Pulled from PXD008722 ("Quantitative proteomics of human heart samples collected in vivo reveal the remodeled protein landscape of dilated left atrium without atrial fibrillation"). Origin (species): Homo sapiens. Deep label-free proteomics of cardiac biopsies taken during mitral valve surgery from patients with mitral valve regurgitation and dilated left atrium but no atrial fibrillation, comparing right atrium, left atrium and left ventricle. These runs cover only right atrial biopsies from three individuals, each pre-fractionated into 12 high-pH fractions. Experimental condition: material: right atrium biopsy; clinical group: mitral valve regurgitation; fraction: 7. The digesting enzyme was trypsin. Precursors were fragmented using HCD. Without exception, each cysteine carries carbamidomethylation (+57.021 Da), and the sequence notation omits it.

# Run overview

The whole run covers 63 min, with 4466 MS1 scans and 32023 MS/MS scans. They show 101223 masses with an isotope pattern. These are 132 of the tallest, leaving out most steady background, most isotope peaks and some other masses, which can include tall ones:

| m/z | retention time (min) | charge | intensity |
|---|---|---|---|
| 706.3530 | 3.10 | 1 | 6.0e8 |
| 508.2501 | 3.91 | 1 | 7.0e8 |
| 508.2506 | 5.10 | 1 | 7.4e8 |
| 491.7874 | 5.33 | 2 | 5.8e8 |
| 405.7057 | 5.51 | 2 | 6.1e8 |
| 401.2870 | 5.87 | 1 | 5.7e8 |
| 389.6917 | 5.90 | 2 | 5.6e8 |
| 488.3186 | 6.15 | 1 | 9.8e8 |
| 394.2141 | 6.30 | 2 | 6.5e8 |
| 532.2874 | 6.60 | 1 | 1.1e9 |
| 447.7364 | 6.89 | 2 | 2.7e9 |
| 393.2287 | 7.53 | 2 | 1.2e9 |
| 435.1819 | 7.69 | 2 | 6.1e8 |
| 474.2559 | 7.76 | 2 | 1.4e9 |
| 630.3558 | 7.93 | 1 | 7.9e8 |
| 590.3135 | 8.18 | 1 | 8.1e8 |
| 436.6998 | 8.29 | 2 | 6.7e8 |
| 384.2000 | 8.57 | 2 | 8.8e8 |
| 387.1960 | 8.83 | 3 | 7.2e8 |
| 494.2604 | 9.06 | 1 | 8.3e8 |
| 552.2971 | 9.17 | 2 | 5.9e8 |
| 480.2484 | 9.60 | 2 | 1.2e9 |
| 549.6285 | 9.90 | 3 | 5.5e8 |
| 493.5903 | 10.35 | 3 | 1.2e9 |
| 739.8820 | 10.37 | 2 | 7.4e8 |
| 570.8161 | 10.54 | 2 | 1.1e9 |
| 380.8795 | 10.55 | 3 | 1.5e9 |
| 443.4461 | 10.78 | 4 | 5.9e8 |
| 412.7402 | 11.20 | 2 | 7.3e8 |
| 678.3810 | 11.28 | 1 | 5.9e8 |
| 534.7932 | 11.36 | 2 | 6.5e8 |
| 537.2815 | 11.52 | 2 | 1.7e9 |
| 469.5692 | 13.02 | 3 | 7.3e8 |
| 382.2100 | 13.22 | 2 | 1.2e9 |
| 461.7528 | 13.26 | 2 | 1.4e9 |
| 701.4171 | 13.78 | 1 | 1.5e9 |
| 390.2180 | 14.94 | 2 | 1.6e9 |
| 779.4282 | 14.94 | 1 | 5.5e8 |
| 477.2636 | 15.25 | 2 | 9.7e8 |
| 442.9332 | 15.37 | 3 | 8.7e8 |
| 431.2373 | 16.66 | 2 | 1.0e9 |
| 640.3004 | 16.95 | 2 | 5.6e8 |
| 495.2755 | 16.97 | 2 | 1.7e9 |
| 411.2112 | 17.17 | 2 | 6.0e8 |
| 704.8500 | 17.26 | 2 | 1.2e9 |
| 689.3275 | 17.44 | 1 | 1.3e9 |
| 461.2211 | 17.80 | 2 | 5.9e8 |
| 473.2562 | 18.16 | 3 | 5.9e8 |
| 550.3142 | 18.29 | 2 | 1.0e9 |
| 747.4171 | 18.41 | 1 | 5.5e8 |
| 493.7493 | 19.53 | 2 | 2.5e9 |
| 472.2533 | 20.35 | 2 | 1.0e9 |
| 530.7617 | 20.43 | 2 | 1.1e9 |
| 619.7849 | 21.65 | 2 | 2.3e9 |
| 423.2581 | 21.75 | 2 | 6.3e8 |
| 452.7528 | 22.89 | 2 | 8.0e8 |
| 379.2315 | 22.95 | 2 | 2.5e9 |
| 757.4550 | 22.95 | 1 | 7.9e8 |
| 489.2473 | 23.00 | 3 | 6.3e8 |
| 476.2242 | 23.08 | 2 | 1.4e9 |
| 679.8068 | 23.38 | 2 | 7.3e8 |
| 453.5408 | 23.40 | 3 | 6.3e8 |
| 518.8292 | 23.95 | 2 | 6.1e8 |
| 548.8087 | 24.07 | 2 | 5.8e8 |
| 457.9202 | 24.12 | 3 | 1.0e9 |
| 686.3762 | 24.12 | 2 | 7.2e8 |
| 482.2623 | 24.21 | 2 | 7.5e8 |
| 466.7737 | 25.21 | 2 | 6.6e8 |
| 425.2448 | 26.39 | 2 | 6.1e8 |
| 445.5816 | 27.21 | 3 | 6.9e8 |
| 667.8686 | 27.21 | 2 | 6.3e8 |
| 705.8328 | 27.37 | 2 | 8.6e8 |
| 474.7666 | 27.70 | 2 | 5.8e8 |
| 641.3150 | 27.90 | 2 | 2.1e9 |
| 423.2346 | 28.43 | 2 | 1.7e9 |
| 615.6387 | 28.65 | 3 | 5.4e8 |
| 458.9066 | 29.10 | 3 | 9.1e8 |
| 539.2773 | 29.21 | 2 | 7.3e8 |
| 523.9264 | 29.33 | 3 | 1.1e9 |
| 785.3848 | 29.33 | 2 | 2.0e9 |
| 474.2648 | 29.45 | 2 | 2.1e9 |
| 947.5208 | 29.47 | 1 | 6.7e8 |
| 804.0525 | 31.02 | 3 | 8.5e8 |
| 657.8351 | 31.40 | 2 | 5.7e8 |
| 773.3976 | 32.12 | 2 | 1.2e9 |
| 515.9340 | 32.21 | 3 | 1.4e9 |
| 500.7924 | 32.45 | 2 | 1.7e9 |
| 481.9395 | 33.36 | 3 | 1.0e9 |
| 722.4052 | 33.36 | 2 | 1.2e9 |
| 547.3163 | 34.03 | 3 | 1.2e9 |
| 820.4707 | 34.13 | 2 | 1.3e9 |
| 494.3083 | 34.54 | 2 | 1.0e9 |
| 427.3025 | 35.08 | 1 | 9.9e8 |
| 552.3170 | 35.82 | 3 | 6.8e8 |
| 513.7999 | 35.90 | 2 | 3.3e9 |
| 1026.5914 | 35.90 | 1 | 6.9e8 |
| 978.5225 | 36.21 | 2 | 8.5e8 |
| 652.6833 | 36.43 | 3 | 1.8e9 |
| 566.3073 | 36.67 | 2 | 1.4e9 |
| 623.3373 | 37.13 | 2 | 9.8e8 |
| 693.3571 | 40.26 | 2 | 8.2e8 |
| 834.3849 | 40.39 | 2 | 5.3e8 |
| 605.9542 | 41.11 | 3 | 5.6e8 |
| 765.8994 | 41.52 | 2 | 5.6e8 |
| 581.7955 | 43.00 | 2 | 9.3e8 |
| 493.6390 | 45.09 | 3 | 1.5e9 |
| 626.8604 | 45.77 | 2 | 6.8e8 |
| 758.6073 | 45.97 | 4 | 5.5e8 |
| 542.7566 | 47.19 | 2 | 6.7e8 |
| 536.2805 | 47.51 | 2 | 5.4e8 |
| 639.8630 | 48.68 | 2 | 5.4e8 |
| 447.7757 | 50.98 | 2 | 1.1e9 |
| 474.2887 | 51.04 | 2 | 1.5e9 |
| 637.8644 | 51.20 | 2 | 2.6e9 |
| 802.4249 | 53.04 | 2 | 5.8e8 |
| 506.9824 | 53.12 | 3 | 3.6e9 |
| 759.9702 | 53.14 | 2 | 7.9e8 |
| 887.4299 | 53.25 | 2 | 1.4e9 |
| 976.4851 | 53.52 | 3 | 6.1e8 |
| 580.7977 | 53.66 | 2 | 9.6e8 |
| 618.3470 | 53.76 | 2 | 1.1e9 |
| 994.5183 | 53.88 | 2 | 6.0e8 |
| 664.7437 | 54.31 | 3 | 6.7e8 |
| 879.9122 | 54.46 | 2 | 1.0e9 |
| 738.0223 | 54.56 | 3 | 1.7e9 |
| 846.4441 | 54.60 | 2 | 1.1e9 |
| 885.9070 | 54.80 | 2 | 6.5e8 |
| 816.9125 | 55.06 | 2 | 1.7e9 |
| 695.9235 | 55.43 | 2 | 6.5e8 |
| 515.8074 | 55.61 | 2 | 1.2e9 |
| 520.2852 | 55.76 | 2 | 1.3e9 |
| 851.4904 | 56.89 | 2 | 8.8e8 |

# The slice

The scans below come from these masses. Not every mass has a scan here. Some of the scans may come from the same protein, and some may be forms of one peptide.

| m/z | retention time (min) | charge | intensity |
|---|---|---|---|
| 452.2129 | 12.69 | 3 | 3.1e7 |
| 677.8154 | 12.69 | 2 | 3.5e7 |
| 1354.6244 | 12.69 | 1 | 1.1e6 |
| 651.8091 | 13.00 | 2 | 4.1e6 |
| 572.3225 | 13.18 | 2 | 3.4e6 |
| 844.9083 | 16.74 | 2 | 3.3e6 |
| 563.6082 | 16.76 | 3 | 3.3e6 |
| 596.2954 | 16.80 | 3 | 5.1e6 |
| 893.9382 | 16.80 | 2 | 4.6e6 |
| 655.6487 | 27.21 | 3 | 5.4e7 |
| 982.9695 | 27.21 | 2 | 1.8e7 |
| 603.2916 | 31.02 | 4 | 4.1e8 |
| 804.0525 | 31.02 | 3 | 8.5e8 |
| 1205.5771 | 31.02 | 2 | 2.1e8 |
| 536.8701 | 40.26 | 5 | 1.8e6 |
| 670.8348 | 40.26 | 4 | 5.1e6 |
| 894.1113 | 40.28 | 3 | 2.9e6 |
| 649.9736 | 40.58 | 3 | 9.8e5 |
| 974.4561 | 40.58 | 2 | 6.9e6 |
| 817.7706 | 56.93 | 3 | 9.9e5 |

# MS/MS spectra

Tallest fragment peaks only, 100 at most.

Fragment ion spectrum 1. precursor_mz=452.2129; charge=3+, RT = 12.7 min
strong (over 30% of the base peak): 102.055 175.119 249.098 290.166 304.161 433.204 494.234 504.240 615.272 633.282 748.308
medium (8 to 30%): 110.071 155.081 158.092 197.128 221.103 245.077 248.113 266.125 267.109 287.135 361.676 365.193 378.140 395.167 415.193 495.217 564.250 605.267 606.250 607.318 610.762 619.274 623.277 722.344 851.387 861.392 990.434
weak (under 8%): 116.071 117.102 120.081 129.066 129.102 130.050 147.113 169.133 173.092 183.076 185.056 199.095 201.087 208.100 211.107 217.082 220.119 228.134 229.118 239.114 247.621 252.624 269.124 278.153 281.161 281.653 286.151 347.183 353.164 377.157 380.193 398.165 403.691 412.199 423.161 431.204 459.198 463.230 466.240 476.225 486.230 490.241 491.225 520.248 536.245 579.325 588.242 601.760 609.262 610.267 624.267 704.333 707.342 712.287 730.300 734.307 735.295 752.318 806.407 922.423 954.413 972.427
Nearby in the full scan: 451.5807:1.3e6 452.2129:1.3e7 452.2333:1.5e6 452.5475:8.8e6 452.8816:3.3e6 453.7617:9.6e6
Possible peptides:
  VQHELDEAEER (0.99)
Annotation: 504.240 y4, 433.204 y3, 304.161 y2, 633.282 y5, 102.055 imm E, 175.119 y1, 748.308 y6, 494.234 b4, 615.272 y5-18, 249.098 int HE-18, 722.344 b6, 110.071 imm H, 365.193 b3, 495.217 int HELD, 415.193 y3-18, 267.109 int HE, 990.434 y8, 361.676 b6^2, 851.387 b7, 607.318 b5, 619.274 y10-18^2, 861.392 y7, 245.077 int DE, 395.167 int QHE, 158.092 y1-17, 564.250 y9^2, 266.125 int QH, 287.135 y2-17, 208.100 y3-18^2, 201.087 int EA, 286.151 y2-18, 173.092 int EA-28, 217.082 int DE-28, 972.427 y8-18, 183.076 int EA-18, 730.300 y6-18, 466.240 a4, 252.624 y4^2, 380.193 int HEL, 228.134 b2, 579.325 a5, 239.114 int HE-28, 486.230 y4-18, 377.157 int QHE-18, 211.107 b2-17, 229.118 int LD, 347.183 b3-18, 476.225 b4-18, 704.333 b6-18, 353.164 b6-17^2, 922.423 b8, 431.204 y7^2, 247.621 b4^2

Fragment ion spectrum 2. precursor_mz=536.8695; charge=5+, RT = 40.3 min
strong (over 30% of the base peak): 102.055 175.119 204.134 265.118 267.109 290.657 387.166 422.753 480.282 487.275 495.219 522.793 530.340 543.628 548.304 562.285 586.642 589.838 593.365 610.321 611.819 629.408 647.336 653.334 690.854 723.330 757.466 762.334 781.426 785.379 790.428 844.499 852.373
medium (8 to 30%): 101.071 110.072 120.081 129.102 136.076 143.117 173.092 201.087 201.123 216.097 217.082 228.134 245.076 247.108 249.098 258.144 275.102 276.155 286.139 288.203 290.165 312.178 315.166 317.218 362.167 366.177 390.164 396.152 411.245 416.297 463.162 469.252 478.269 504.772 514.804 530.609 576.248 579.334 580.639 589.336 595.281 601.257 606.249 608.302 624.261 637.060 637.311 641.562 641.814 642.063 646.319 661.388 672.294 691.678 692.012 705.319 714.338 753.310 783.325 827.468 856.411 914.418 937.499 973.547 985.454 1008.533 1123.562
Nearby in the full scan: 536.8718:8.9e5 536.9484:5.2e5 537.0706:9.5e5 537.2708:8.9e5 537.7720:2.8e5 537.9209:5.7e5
Possible peptides:
  VQ[+0.9840]HELDEAEERADIAESQVNKLR (0.90)
Annotation: 586.642 y15^3, 610.321 y16^3, 102.055 imm E, 530.340 y4, 629.408 y5, 422.753 y7^2, 543.628 y14^3, 723.330 b6, 495.219 b4, 844.499 y7, 522.793 y9^2, 175.119 y1, 852.373 b7, 487.275 y8^2, 762.334 b13^2, 653.334 y17^3, 757.466 y6, 110.072 imm H, 692.012 y18^3 isotope, 366.177 b3, 608.302 b5, 362.167 b6^2, 973.547 y8, 478.269 y8-18^2, 201.123 a2, 416.297 y3, 288.203 y2, 691.678 y18^3, 579.334 y10^2, 101.071 imm Q, 315.166 int SQV, 396.152 int Q[+0.9840]HE, 827.468 y7-17, 705.319 b6-18

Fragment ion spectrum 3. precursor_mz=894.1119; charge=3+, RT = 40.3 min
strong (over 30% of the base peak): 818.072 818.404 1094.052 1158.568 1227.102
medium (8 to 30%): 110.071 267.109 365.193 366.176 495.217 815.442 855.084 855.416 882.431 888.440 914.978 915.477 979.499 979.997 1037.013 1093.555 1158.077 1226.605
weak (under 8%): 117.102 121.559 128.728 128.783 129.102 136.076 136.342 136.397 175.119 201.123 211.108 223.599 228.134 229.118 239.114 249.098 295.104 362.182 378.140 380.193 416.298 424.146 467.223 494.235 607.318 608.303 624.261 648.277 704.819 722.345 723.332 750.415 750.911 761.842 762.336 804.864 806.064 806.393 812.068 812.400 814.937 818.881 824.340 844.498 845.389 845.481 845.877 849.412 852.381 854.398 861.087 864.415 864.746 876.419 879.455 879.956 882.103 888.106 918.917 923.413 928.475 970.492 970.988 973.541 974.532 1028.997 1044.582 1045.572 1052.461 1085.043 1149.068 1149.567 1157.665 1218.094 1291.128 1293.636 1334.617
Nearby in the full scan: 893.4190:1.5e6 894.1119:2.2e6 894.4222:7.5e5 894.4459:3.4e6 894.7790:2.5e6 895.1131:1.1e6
Same neutral mass as scan 2, in a different charge state and at about the same time. The peaks in common include that scan's b5, b6, b7, b13^2, y1, y3, y7 and y8.
Possible peptides:
  VQ[+0.9840]HELDEAEERADIAESQVNKLR (0.65)
  anything else (0.35)
Annotation: 818.404 y21^3 isotope, 1094.052 y19^2 isotope, 818.072 y21^3, 1093.555 y19^2, 1158.077 y20^2, 1037.013 y18^2, 979.997 y17^2 isotope, 110.071 imm H, 888.440 parent-17^3, 1226.605 y21^2, 915.477 y16^2 isotope, 495.217 b4, 366.176 b3, 979.499 y17^2, 815.442 y14^2 isotope, 914.978 y16^2, 1149.567 y20-17^2, 861.087 y22^3, 814.937 y14^2, 175.119 y1, 416.298 y3, 888.106 parent-18^3, 1157.665 y10, 762.336 b13^2, 844.498 y7, 211.108 b2-18, 608.303 b5, 723.332 b6, 879.956 y15^2 isotope, 1044.582 y9, 201.123 a2, 750.911 y13^2 isotope, 1149.068 y20-18^2, 1218.094 y21-17^2, 845.389 b15-18^2, 970.988 y17-17^2, 973.541 y8, 1085.043 y19-17^2, 818.881 b14^2, 852.381 b7, 1052.461 b9, 918.917 b16^2, 879.455 y15^2, 750.415 y13^2, 854.398 b15^2, 229.118 b2, 467.223 a4, 970.492 y17-18^2, 380.193 int HEL, 845.877 b15-17^2, 362.182 int HEL-18, 704.819 b12^2, 1291.128 y22^2, 923.413 b8

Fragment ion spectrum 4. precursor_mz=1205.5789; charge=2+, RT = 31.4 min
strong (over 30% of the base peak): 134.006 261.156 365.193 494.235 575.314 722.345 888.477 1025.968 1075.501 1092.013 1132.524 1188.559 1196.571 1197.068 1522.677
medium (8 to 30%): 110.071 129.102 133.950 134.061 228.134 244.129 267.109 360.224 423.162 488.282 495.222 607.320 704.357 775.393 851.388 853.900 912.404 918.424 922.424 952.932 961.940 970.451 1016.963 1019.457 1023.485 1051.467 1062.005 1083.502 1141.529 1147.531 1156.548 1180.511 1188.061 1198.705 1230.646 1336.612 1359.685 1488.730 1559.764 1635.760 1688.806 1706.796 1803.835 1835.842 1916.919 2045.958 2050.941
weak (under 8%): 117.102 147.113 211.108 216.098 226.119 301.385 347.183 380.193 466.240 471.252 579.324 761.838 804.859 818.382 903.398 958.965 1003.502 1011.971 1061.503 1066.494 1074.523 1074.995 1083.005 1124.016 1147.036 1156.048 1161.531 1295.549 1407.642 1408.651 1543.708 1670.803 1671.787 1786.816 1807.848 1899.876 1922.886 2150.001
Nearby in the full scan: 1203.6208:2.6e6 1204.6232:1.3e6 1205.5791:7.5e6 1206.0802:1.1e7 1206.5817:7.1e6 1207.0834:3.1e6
Against scan 1, the neutral mass is about 1055.53 Da heavier. Shared peaks include scan 1's b2, b3, b4, b5, b6, b7 and b8. Moved by the same mass: that scan's y1 to 1230.646 (y11 here), y2 to 1359.685 (y12 here), y3 to 1488.730 (y13 here), y4 to 1559.764 (y14 here), y5 to 1688.806 (y15 here).
Possible peptides:
  VQHELDEAEERADIAESQVNK (0.99)
Annotation: 1197.068 parent-17^2, 1092.013 y19^2, 722.345 b6, 494.235 b4, 575.314 y5, 1522.677 b13, 365.193 b3, 1025.968 b18^2, 261.156 y2, 1075.501 b19^2, 1196.571 parent-18^2, 888.477 y8, 1132.524 b20^2, 360.224 y3, 775.393 y7, 1016.963 b18-18^2, 607.320 b5, 1688.806 y15, 1835.842 b16, 851.388 b7, 1635.760 b14, 961.940 b17^2, 110.071 imm H, 704.357 y6, 1083.502 y19-17^2, 267.109 int HE, 1051.467 b9, 1559.764 y14, 1803.835 y16, 918.424 b16^2, 1706.796 b15, 1359.685 y12, 922.424 b8, 1916.919 y17, 1230.646 y11, 129.102 y1-18, 495.222 int HELD, 1023.485 y18^2, 1488.730 y13, 488.282 y4, 1147.531 y20-17^2, 244.129 y2-17, 1180.511 b10, 1156.548 y20^2 isotope, 228.134 b2, 952.932 b17-18^2, 2045.958 y18, 1336.612 b11, 853.900 b15^2, 2050.941 b18, 1671.787 y15-17, 818.382 b14^2, 1922.886 b17, 1083.005 y19-18^2, 2150.001 b19, 1408.651 b12 isotope, 1003.502 y9, 466.240 a4, 1786.816 y16-17, 216.098 int SQ, 1407.642 b12, 579.324 a5, 147.113 y1, 471.252 y4-17, 1899.876 y17-17, 1124.016 b20-17^2, 1670.803 y15-18, 761.838 b13^2, 1066.494 b19-18^2, 1156.048 y20^2, 1147.036 y20-18^2, 211.108 b2-17, 347.183 b3-18, 958.965 y17^2, 380.193 int HEL, 1807.848 a16

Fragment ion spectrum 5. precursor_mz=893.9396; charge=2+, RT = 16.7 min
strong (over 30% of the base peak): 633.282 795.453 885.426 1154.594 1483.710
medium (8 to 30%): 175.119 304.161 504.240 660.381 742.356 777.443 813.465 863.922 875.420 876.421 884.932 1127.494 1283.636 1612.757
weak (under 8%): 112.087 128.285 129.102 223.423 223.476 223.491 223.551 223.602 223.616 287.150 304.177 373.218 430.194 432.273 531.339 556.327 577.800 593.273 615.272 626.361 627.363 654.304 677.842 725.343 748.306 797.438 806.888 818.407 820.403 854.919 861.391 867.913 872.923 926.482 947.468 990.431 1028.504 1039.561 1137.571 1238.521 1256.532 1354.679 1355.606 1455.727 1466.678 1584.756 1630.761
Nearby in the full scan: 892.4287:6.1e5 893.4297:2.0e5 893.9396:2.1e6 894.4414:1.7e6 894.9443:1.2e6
Compared with scan 1, the neutral mass is about 432.25 Da heavier. Recurring here: scan 1's y1, y2, y4, y5, y6, y7 and y8. Shifted by that mass: scan 1's b2 to 660.381 (b5 here), b3 to 797.438 (b6 here), b4 to 926.482 (b7 here), b5 to 1039.561 (b8 here), b6 to 1154.594 (b9 here).
Possible peptides:
  FRKVQ[+0.9840]HELDEAEER (0.99)
Annotation: 885.426 parent-17^2, 1154.594 b9, 633.282 y5, 1483.710 b12, 304.161 y2, 175.119 y1, 660.381 b5, 884.932 parent-18^2, 1127.494 y9, 1612.757 b13, 504.240 y4, 742.356 b12^2, 1283.636 b10, 287.150 b2-17, 861.391 y7, 926.482 b7, 1256.532 y10, 806.888 b13^2, 304.177 b2, 990.431 y8, 677.842 b11^2, 1355.606 y11, 797.438 b6, 615.272 y5-18, 1466.678 b12-17, 748.306 y6, 531.339 b4, 577.800 b9^2, 1455.727 a12, 1354.679 b11, 1039.561 b8, 1238.521 y10-18, 112.087 imm R-17, 1137.571 b9-17, 432.273 b3, 1584.756 a13, 820.403 y13^2

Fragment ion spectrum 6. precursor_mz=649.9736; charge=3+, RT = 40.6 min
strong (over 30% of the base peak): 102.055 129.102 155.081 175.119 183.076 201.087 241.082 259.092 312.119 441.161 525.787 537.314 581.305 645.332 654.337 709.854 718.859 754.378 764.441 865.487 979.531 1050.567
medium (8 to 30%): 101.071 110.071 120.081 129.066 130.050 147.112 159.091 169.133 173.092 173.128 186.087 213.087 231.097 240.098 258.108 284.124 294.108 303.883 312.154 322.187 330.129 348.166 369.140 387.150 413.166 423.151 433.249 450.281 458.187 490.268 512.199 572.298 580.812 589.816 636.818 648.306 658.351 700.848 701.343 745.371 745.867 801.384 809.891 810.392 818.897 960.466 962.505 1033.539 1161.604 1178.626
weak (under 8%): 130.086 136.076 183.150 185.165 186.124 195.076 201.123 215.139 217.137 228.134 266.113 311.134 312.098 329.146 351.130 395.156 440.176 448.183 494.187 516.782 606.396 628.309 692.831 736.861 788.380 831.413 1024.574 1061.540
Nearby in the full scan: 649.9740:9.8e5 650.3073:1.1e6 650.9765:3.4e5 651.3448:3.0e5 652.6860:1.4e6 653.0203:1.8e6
Possible peptides:
  [-17.0265]-QAEEAEEQANTNLSKFR (0.99)
Annotation: 312.119 b3, 241.082 int EE-18, 102.055 imm E, 1050.567 y9, 979.531 y8, 654.337 y11^2, 259.092 int EE, 183.076 b2, 754.378 y13^2, 718.859 y12^2, 155.081 a2, 441.161 b4, 537.314 y4, 645.332 y11-18^2, 865.487 y7, 525.787 y9^2, 581.305 y10-17^2, 201.087 int AE, 764.441 y6, 175.119 y1, 709.854 y12-18^2, 589.816 y10^2, 322.187 y2, 330.129 int AEE, 580.812 y10-18^2, 173.092 int AE-28, 423.151 b4-18, 490.268 y8^2, 240.098 int EQ-18, 284.124 a3, 101.071 imm Q, 962.505 y8-17, 1033.539 y9-17, 818.897 y14^2, 258.108 int EQ, 369.140 int EEQ-18, 1178.626 y10, 512.199 b5, 745.867 y13-17^2, 810.392 y14-17^2, 450.281 y3, 120.081 imm F, 433.249 y7^2, 809.891 y14-18^2, 231.097 int EE-28, 458.187 int AEEQ, 173.128 int LS-28, 387.150 int EEQ, 413.166 a4, 745.371 y13-18^2, 294.108 b3-18, 186.087 int AN, 1161.604 y10-17, 494.187 b5-18, 329.146 int EQA, 311.134 int EQA-18, 201.123 int LS, 516.782 y9-18^2, 228.134 int NL

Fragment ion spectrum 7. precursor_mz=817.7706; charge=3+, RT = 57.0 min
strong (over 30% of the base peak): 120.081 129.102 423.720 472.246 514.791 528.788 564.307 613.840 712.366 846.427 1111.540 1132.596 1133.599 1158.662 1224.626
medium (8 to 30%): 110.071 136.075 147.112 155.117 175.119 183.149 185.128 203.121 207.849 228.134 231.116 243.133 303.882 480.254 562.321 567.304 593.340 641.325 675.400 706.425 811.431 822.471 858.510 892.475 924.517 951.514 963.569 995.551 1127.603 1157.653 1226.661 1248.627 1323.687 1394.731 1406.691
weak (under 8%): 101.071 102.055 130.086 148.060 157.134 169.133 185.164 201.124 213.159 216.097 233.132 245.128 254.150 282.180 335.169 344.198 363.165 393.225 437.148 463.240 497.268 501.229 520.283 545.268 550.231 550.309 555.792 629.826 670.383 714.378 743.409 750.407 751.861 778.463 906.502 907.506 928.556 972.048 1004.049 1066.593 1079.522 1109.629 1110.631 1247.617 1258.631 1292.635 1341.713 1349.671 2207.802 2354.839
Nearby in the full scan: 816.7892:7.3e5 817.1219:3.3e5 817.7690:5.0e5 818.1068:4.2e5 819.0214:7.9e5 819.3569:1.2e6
Possible peptides:
  HRHSITNPLAVLCEFISQSIK picked at isotope +1 (0.99)
Annotation: 564.307 b10^2, 472.246 b8^2, 423.720 b7^2, 1111.540 y9, 528.788 b9^2, 613.840 b11^2, 1224.626 y10, 120.081 imm F, 846.427 b7, 129.102 y1-18, 811.431 parent-18^3, 1323.687 y11, 562.321 y5, 147.112 y1, 951.514 y8, 1394.731 y12, 822.471 y7, 1127.603 b10, 110.071 imm H, 1226.661 b11, 185.128 int LA, 675.400 y6, 550.231 int LCEF, 130.086 y1-17, 555.792 b10-17^2, 670.383 b12^2, 201.124 int SI, 213.159 int VL, 185.164 int VL-28, 157.134 int LA-28, 463.240 b8-18^2, 101.071 imm Q, 102.055 imm E, 501.229 b4-17, 216.097 int TN, 282.180 int PLA, 437.148 int CEF, 714.378 b6-18

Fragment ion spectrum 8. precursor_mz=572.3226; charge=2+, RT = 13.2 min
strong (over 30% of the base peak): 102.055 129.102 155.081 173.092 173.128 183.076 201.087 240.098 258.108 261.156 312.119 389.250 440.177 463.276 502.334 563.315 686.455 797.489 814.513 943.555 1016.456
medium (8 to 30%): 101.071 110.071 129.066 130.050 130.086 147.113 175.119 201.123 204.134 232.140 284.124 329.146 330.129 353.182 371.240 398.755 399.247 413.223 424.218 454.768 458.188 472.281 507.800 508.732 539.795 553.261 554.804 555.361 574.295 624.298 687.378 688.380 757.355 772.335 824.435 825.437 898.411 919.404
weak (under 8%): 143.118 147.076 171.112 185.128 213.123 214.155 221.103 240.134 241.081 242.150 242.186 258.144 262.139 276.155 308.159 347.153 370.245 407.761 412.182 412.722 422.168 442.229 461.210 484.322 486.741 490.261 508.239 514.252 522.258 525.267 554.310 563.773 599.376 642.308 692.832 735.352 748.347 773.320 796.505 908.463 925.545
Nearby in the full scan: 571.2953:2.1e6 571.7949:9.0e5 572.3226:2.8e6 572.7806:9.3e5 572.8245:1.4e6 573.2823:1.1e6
Possible peptides:
  EAEQLALKGGK (0.50)
  EAEQIALKGGK (0.50)
Annotation under the best match: 686.455 y7, 129.102 y1-18, 261.156 y3, 563.315 parent-18^2, 389.250 y4, 173.092 a2, 183.076 b2-18, 502.334 y5, 201.087 b2, 440.177 b4-18, 814.513 y8, 312.119 b3-18, 943.555 y9, 102.055 a1, 258.108 int EQ, 797.489 y8-17, 240.098 int EQ-18, 463.276 y9-18^2, 329.146 int AEQ, 147.113 y1, 399.247 y8-17^2, 553.261 b5-18, 507.800 y10^2, 458.188 b4, 101.071 imm Q, 472.281 y9^2, 330.129 b3, 130.086 y1-17, 204.134 y2, 371.240 y4-18, 624.298 b6-18, 442.229 int AEQL, 407.761 y8^2, 490.261 b10-18^2, 242.186 int LK, 214.155 int QL-28, 242.150 int QL, 925.545 y9-18, 642.308 b6, 370.245 int ALKG, 185.128 int LA

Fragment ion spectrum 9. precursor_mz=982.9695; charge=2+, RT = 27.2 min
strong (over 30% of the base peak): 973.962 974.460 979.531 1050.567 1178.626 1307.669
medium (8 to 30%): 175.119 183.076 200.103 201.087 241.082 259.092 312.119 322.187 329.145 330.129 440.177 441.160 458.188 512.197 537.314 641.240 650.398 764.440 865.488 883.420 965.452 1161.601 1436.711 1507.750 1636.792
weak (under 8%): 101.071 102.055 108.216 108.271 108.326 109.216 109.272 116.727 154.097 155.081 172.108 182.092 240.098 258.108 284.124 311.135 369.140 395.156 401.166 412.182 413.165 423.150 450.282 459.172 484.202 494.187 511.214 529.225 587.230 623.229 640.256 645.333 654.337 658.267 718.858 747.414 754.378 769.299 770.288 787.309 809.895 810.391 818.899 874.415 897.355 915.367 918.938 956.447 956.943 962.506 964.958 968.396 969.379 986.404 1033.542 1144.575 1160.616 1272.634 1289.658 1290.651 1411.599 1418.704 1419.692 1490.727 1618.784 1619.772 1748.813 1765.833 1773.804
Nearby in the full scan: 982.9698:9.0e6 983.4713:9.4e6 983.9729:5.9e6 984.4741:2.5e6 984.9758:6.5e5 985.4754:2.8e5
Relative to scan 6, the neutral mass is about 17.03 Da heavier. The peaks in common include scan 6's y7, y8, y9, y10, y11^2, y12^2, y13^2 and y14^2. Shifted by that mass: that scan's b2 to 200.103, b3 to 329.145, b4 to 458.188, b5 to 529.225.
Possible peptides:
  QAEEAEEQANTNLSKFR (0.99)
Annotation: 974.460 parent-17^2, 973.962 parent-18^2, 1050.567 y9, 1178.626 y10, 1307.669 y11, 979.531 y8, 1436.711 y12, 312.119 b3-17, 1507.750 y13, 537.314 y4, 441.160 b4-17, 330.129 int AEE, 329.145 b3, 512.197 b5-17, 865.488 y7, 322.187 y2, 200.103 b2, 440.177 b4-18, 259.092 int EE, 764.440 y6, 175.119 y1, 458.188 b4, 1636.792 y14, 241.082 int EE-18, 1161.601 y10-17, 883.420 y15^2, 201.087 int AE, 650.398 y5, 183.076 b2-17, 641.240 b6-17, 450.282 y3, 311.135 b3-18, 172.108 a2, 529.225 b5, 182.092 b2-18, 754.378 y13^2, 511.214 b5-18, 658.267 b6, 640.256 b6-18, 1290.651 y11-17, 1765.833 y15, 787.309 b7, 102.055 imm E, 1419.692 y12-17, 1033.542 y9-17, 962.506 y8-17, 769.299 b7-18, 818.899 y14^2, 969.379 b9-17, 770.288 b7-17, 1289.658 y11-18, 1490.727 y13-17, 918.938 y16^2, 101.071 a1, 401.166 int AEEA, 1418.704 y12-18, 897.355 b8-18, 654.337 y11^2, 915.367 b8, 874.415 y15-18^2, 718.858 y12^2, 258.108 int EQ, 810.391 y14-17^2, 1619.772 y14-17, 459.172 int EEAE, 986.404 b9, 1411.599 b13-17, 968.396 b9-18, 240.098 int EQ-18, 1748.813 y15-17, 1160.616 y10-18, 747.414 y6-17, 645.333 y11-18^2, 1618.784 y14-18, 809.895 y14-18^2, 1773.804 b16-17

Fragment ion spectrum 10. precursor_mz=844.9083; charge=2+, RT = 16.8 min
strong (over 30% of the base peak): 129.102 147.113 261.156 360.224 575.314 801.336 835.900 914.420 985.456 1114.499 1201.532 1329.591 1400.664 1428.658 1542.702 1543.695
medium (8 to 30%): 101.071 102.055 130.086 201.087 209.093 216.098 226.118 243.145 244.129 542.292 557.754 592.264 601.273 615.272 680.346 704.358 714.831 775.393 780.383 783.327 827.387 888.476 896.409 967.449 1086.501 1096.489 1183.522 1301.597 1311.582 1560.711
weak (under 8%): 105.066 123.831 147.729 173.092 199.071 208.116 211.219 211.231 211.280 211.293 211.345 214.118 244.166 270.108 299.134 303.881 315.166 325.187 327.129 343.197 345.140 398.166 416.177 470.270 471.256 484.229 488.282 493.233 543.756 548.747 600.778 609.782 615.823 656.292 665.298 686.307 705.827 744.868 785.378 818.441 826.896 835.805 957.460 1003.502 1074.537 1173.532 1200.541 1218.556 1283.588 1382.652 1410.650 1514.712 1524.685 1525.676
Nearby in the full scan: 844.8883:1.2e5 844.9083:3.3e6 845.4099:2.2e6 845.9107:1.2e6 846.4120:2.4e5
Relative to scan 4, this peptide measures about 721.34 Da lighter. The peaks in common include that scan's y2, y3, y4, y5, y6, y7, y8 and y9. Moved by the same mass: that scan's b8 to 201.087 (b2 here), b11 to 615.272 (b5 here), b12 to 686.307 (b6 here), b13 to 801.336 (b7 here), b14 to 914.420 (b8 here).
Possible peptides:
  EAEERADIAESQVNK (0.99)
Annotation: 261.156 y2, 835.900 parent-18^2, 1329.591 b12, 1114.499 b10, 1428.658 b13, 129.102 y1-18, 801.336 b7, 914.420 b8, 1400.664 a13, 985.456 b9, 1201.532 b11, 360.224 y3, 575.314 y5, 147.113 y1, 1543.695 b14 isotope, 1542.702 b14, 680.346 y12^2, 244.129 y2-17, 888.476 y8, 557.754 b10^2, 216.098 int SQ, 1301.597 a12, 775.393 y7, 1183.522 b11-18, 1311.582 b12-18, 896.409 b8-18, 780.383 y14^2, 967.449 b9-18, 1096.489 b10-18, 130.086 y1-17, 201.087 b2, 592.264 b11-18^2, 243.145 y2-18, 101.071 imm Q, 704.358 y6, 783.327 b7-18, 714.831 b13^2, 102.055 a1, 601.273 b11^2, 615.272 b5, 1086.501 a10, 488.282 y4, 493.233 b9^2, 615.823 y11^2, 1410.650 b13-18, 484.229 b9-18^2, 1074.537 y10, 471.256 y4-17, 656.292 b12-18^2, 665.298 b12^2, 957.460 a9, 686.307 b6, 327.129 int ESQ-18, 1525.676 b14-17, 343.197 y3-17, 1003.502 y9, 1173.532 a11, 315.166 int SQV, 345.140 int ESQ, 470.270 y4-18, 173.092 a2, 1514.712 a14, 214.118 int VN, 416.177 int AESQ, 744.868 y13^2, 548.747 b10-18^2, 705.827 b13-18^2, 1524.685 b14-18

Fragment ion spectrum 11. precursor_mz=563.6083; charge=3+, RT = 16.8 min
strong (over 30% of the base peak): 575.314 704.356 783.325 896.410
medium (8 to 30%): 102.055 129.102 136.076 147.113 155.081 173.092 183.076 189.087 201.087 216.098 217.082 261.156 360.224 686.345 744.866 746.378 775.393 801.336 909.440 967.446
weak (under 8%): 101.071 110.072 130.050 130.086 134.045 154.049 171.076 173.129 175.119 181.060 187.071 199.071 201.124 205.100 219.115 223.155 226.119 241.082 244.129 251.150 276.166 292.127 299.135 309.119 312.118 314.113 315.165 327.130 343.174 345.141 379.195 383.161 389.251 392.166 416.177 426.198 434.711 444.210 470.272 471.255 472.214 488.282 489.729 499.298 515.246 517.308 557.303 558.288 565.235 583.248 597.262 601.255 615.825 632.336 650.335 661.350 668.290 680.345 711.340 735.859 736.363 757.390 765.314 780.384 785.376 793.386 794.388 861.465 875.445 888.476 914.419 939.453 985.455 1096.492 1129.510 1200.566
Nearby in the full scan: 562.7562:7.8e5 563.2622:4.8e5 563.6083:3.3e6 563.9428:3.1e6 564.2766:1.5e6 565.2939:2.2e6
Same neutral mass as scan 10, at another charge and at about the same time. Recurring here: scan 10's y5, y6, y7, y8, y11^2, y12^2, y13^2 and y14^2.
Possible peptides:
  EAEERADIAESQVNK (0.99)
Annotation: 783.325 b7-18, 896.410 b8-18, 704.356 y6, 575.314 y5, 775.393 y7, 261.156 y2, 102.055 a1, 129.102 y1-18, 801.336 b7, 173.092 a2, 967.446 b9-18, 360.224 y3, 744.866 y13^2, 183.076 b2-18, 201.087 b2, 189.087 int ES-28, 216.098 int SQ, 686.345 y6-18, 217.082 int ES, 147.113 y1, 914.419 b8, 472.214 int ERAD, 680.345 y12^2, 597.262 b5-18, 343.174 int RAD, 327.130 int ESQ-18, 244.129 y2-17, 780.384 y14^2, 130.086 y1-17, 471.255 y4-17, 488.282 y4, 1096.492 b10-18, 101.071 imm Q, 985.455 b9, 312.118 b3-18, 345.141 int ESQ, 757.390 y7-18, 199.071 int ES-18, 392.166 b7-18^2, 315.165 int SQV, 615.825 y11^2, 416.177 int AESQ, 888.476 y8, 735.859 y13-18^2, 557.303 y5-18, 379.195 y7-18^2, 558.288 y5-17, 470.272 y4-18, 299.135 b5-18^2, 187.071 int AD, 444.210 int ESQV

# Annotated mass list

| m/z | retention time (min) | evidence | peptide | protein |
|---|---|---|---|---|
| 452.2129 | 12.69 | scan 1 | VQHELDEAEER | MYH6 (or a close relative) |
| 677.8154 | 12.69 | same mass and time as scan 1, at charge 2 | VQHELDEAEER | MYH6 (or a close relative) |
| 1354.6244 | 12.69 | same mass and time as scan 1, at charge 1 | VQHELDEAEER | MYH6 (or a close relative) |
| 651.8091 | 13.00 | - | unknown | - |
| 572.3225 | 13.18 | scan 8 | EAEQLALKGGK (I or L uncertain) | MYH6 (or a close relative) |
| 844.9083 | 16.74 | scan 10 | EAEERADIAESQVNK | MYH6 (or a close relative) |
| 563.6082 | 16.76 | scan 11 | EAEERADIAESQVNK | MYH6 (or a close relative) |
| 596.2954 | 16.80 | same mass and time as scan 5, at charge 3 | FRKVQ[+0.9840]HELDEAEER | MYH6 (or a close relative) |
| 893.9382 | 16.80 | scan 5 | FRKVQ[+0.9840]HELDEAEER | MYH6 (or a close relative) |
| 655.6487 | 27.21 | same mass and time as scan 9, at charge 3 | QAEEAEEQANTNLSKFR | MYH6 (or a close relative) |
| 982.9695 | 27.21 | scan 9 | QAEEAEEQANTNLSKFR | MYH6 (or a close relative) |
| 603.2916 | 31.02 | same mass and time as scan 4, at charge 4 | VQHELDEAEERADIAESQVNK | MYH6 (or a close relative) |
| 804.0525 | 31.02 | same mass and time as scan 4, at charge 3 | VQHELDEAEERADIAESQVNK | MYH6 (or a close relative) |
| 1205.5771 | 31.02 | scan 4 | VQHELDEAEERADIAESQVNK | MYH6 (or a close relative) |
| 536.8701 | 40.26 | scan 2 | VQ[+0.9840]HELDEAEERADIAESQVNKLR | MYH6 (or a close relative) |
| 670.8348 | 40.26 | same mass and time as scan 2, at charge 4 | VQ[+0.9840]HELDEAEERADIAESQVNKLR | MYH6 (or a close relative) |
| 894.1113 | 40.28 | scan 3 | VQ[+0.9840]HELDEAEERADIAESQVNKLR (uncertain) | MYH6 (or a close relative), if the peptide is right |
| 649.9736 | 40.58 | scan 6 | [-17.0265]-QAEEAEEQANTNLSKFR | MYH6 (or a close relative) |
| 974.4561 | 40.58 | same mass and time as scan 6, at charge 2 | [-17.0265]-QAEEAEEQANTNLSKFR | MYH6 (or a close relative) |
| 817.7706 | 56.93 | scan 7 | HRHSITNPLAVLCEFISQSIK picked at isotope +1 | APOB |

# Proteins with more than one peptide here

- Scans 1, 2, 4, 5, 6, 8, 9, 10 and 11: 7 peptides of Myosin-6 (MYH6, P13533). These scans cover residues 1801-1811 and 1883-1923 of its 1939 residues. Each could also come from a close relative. Scan 3 may belong here too.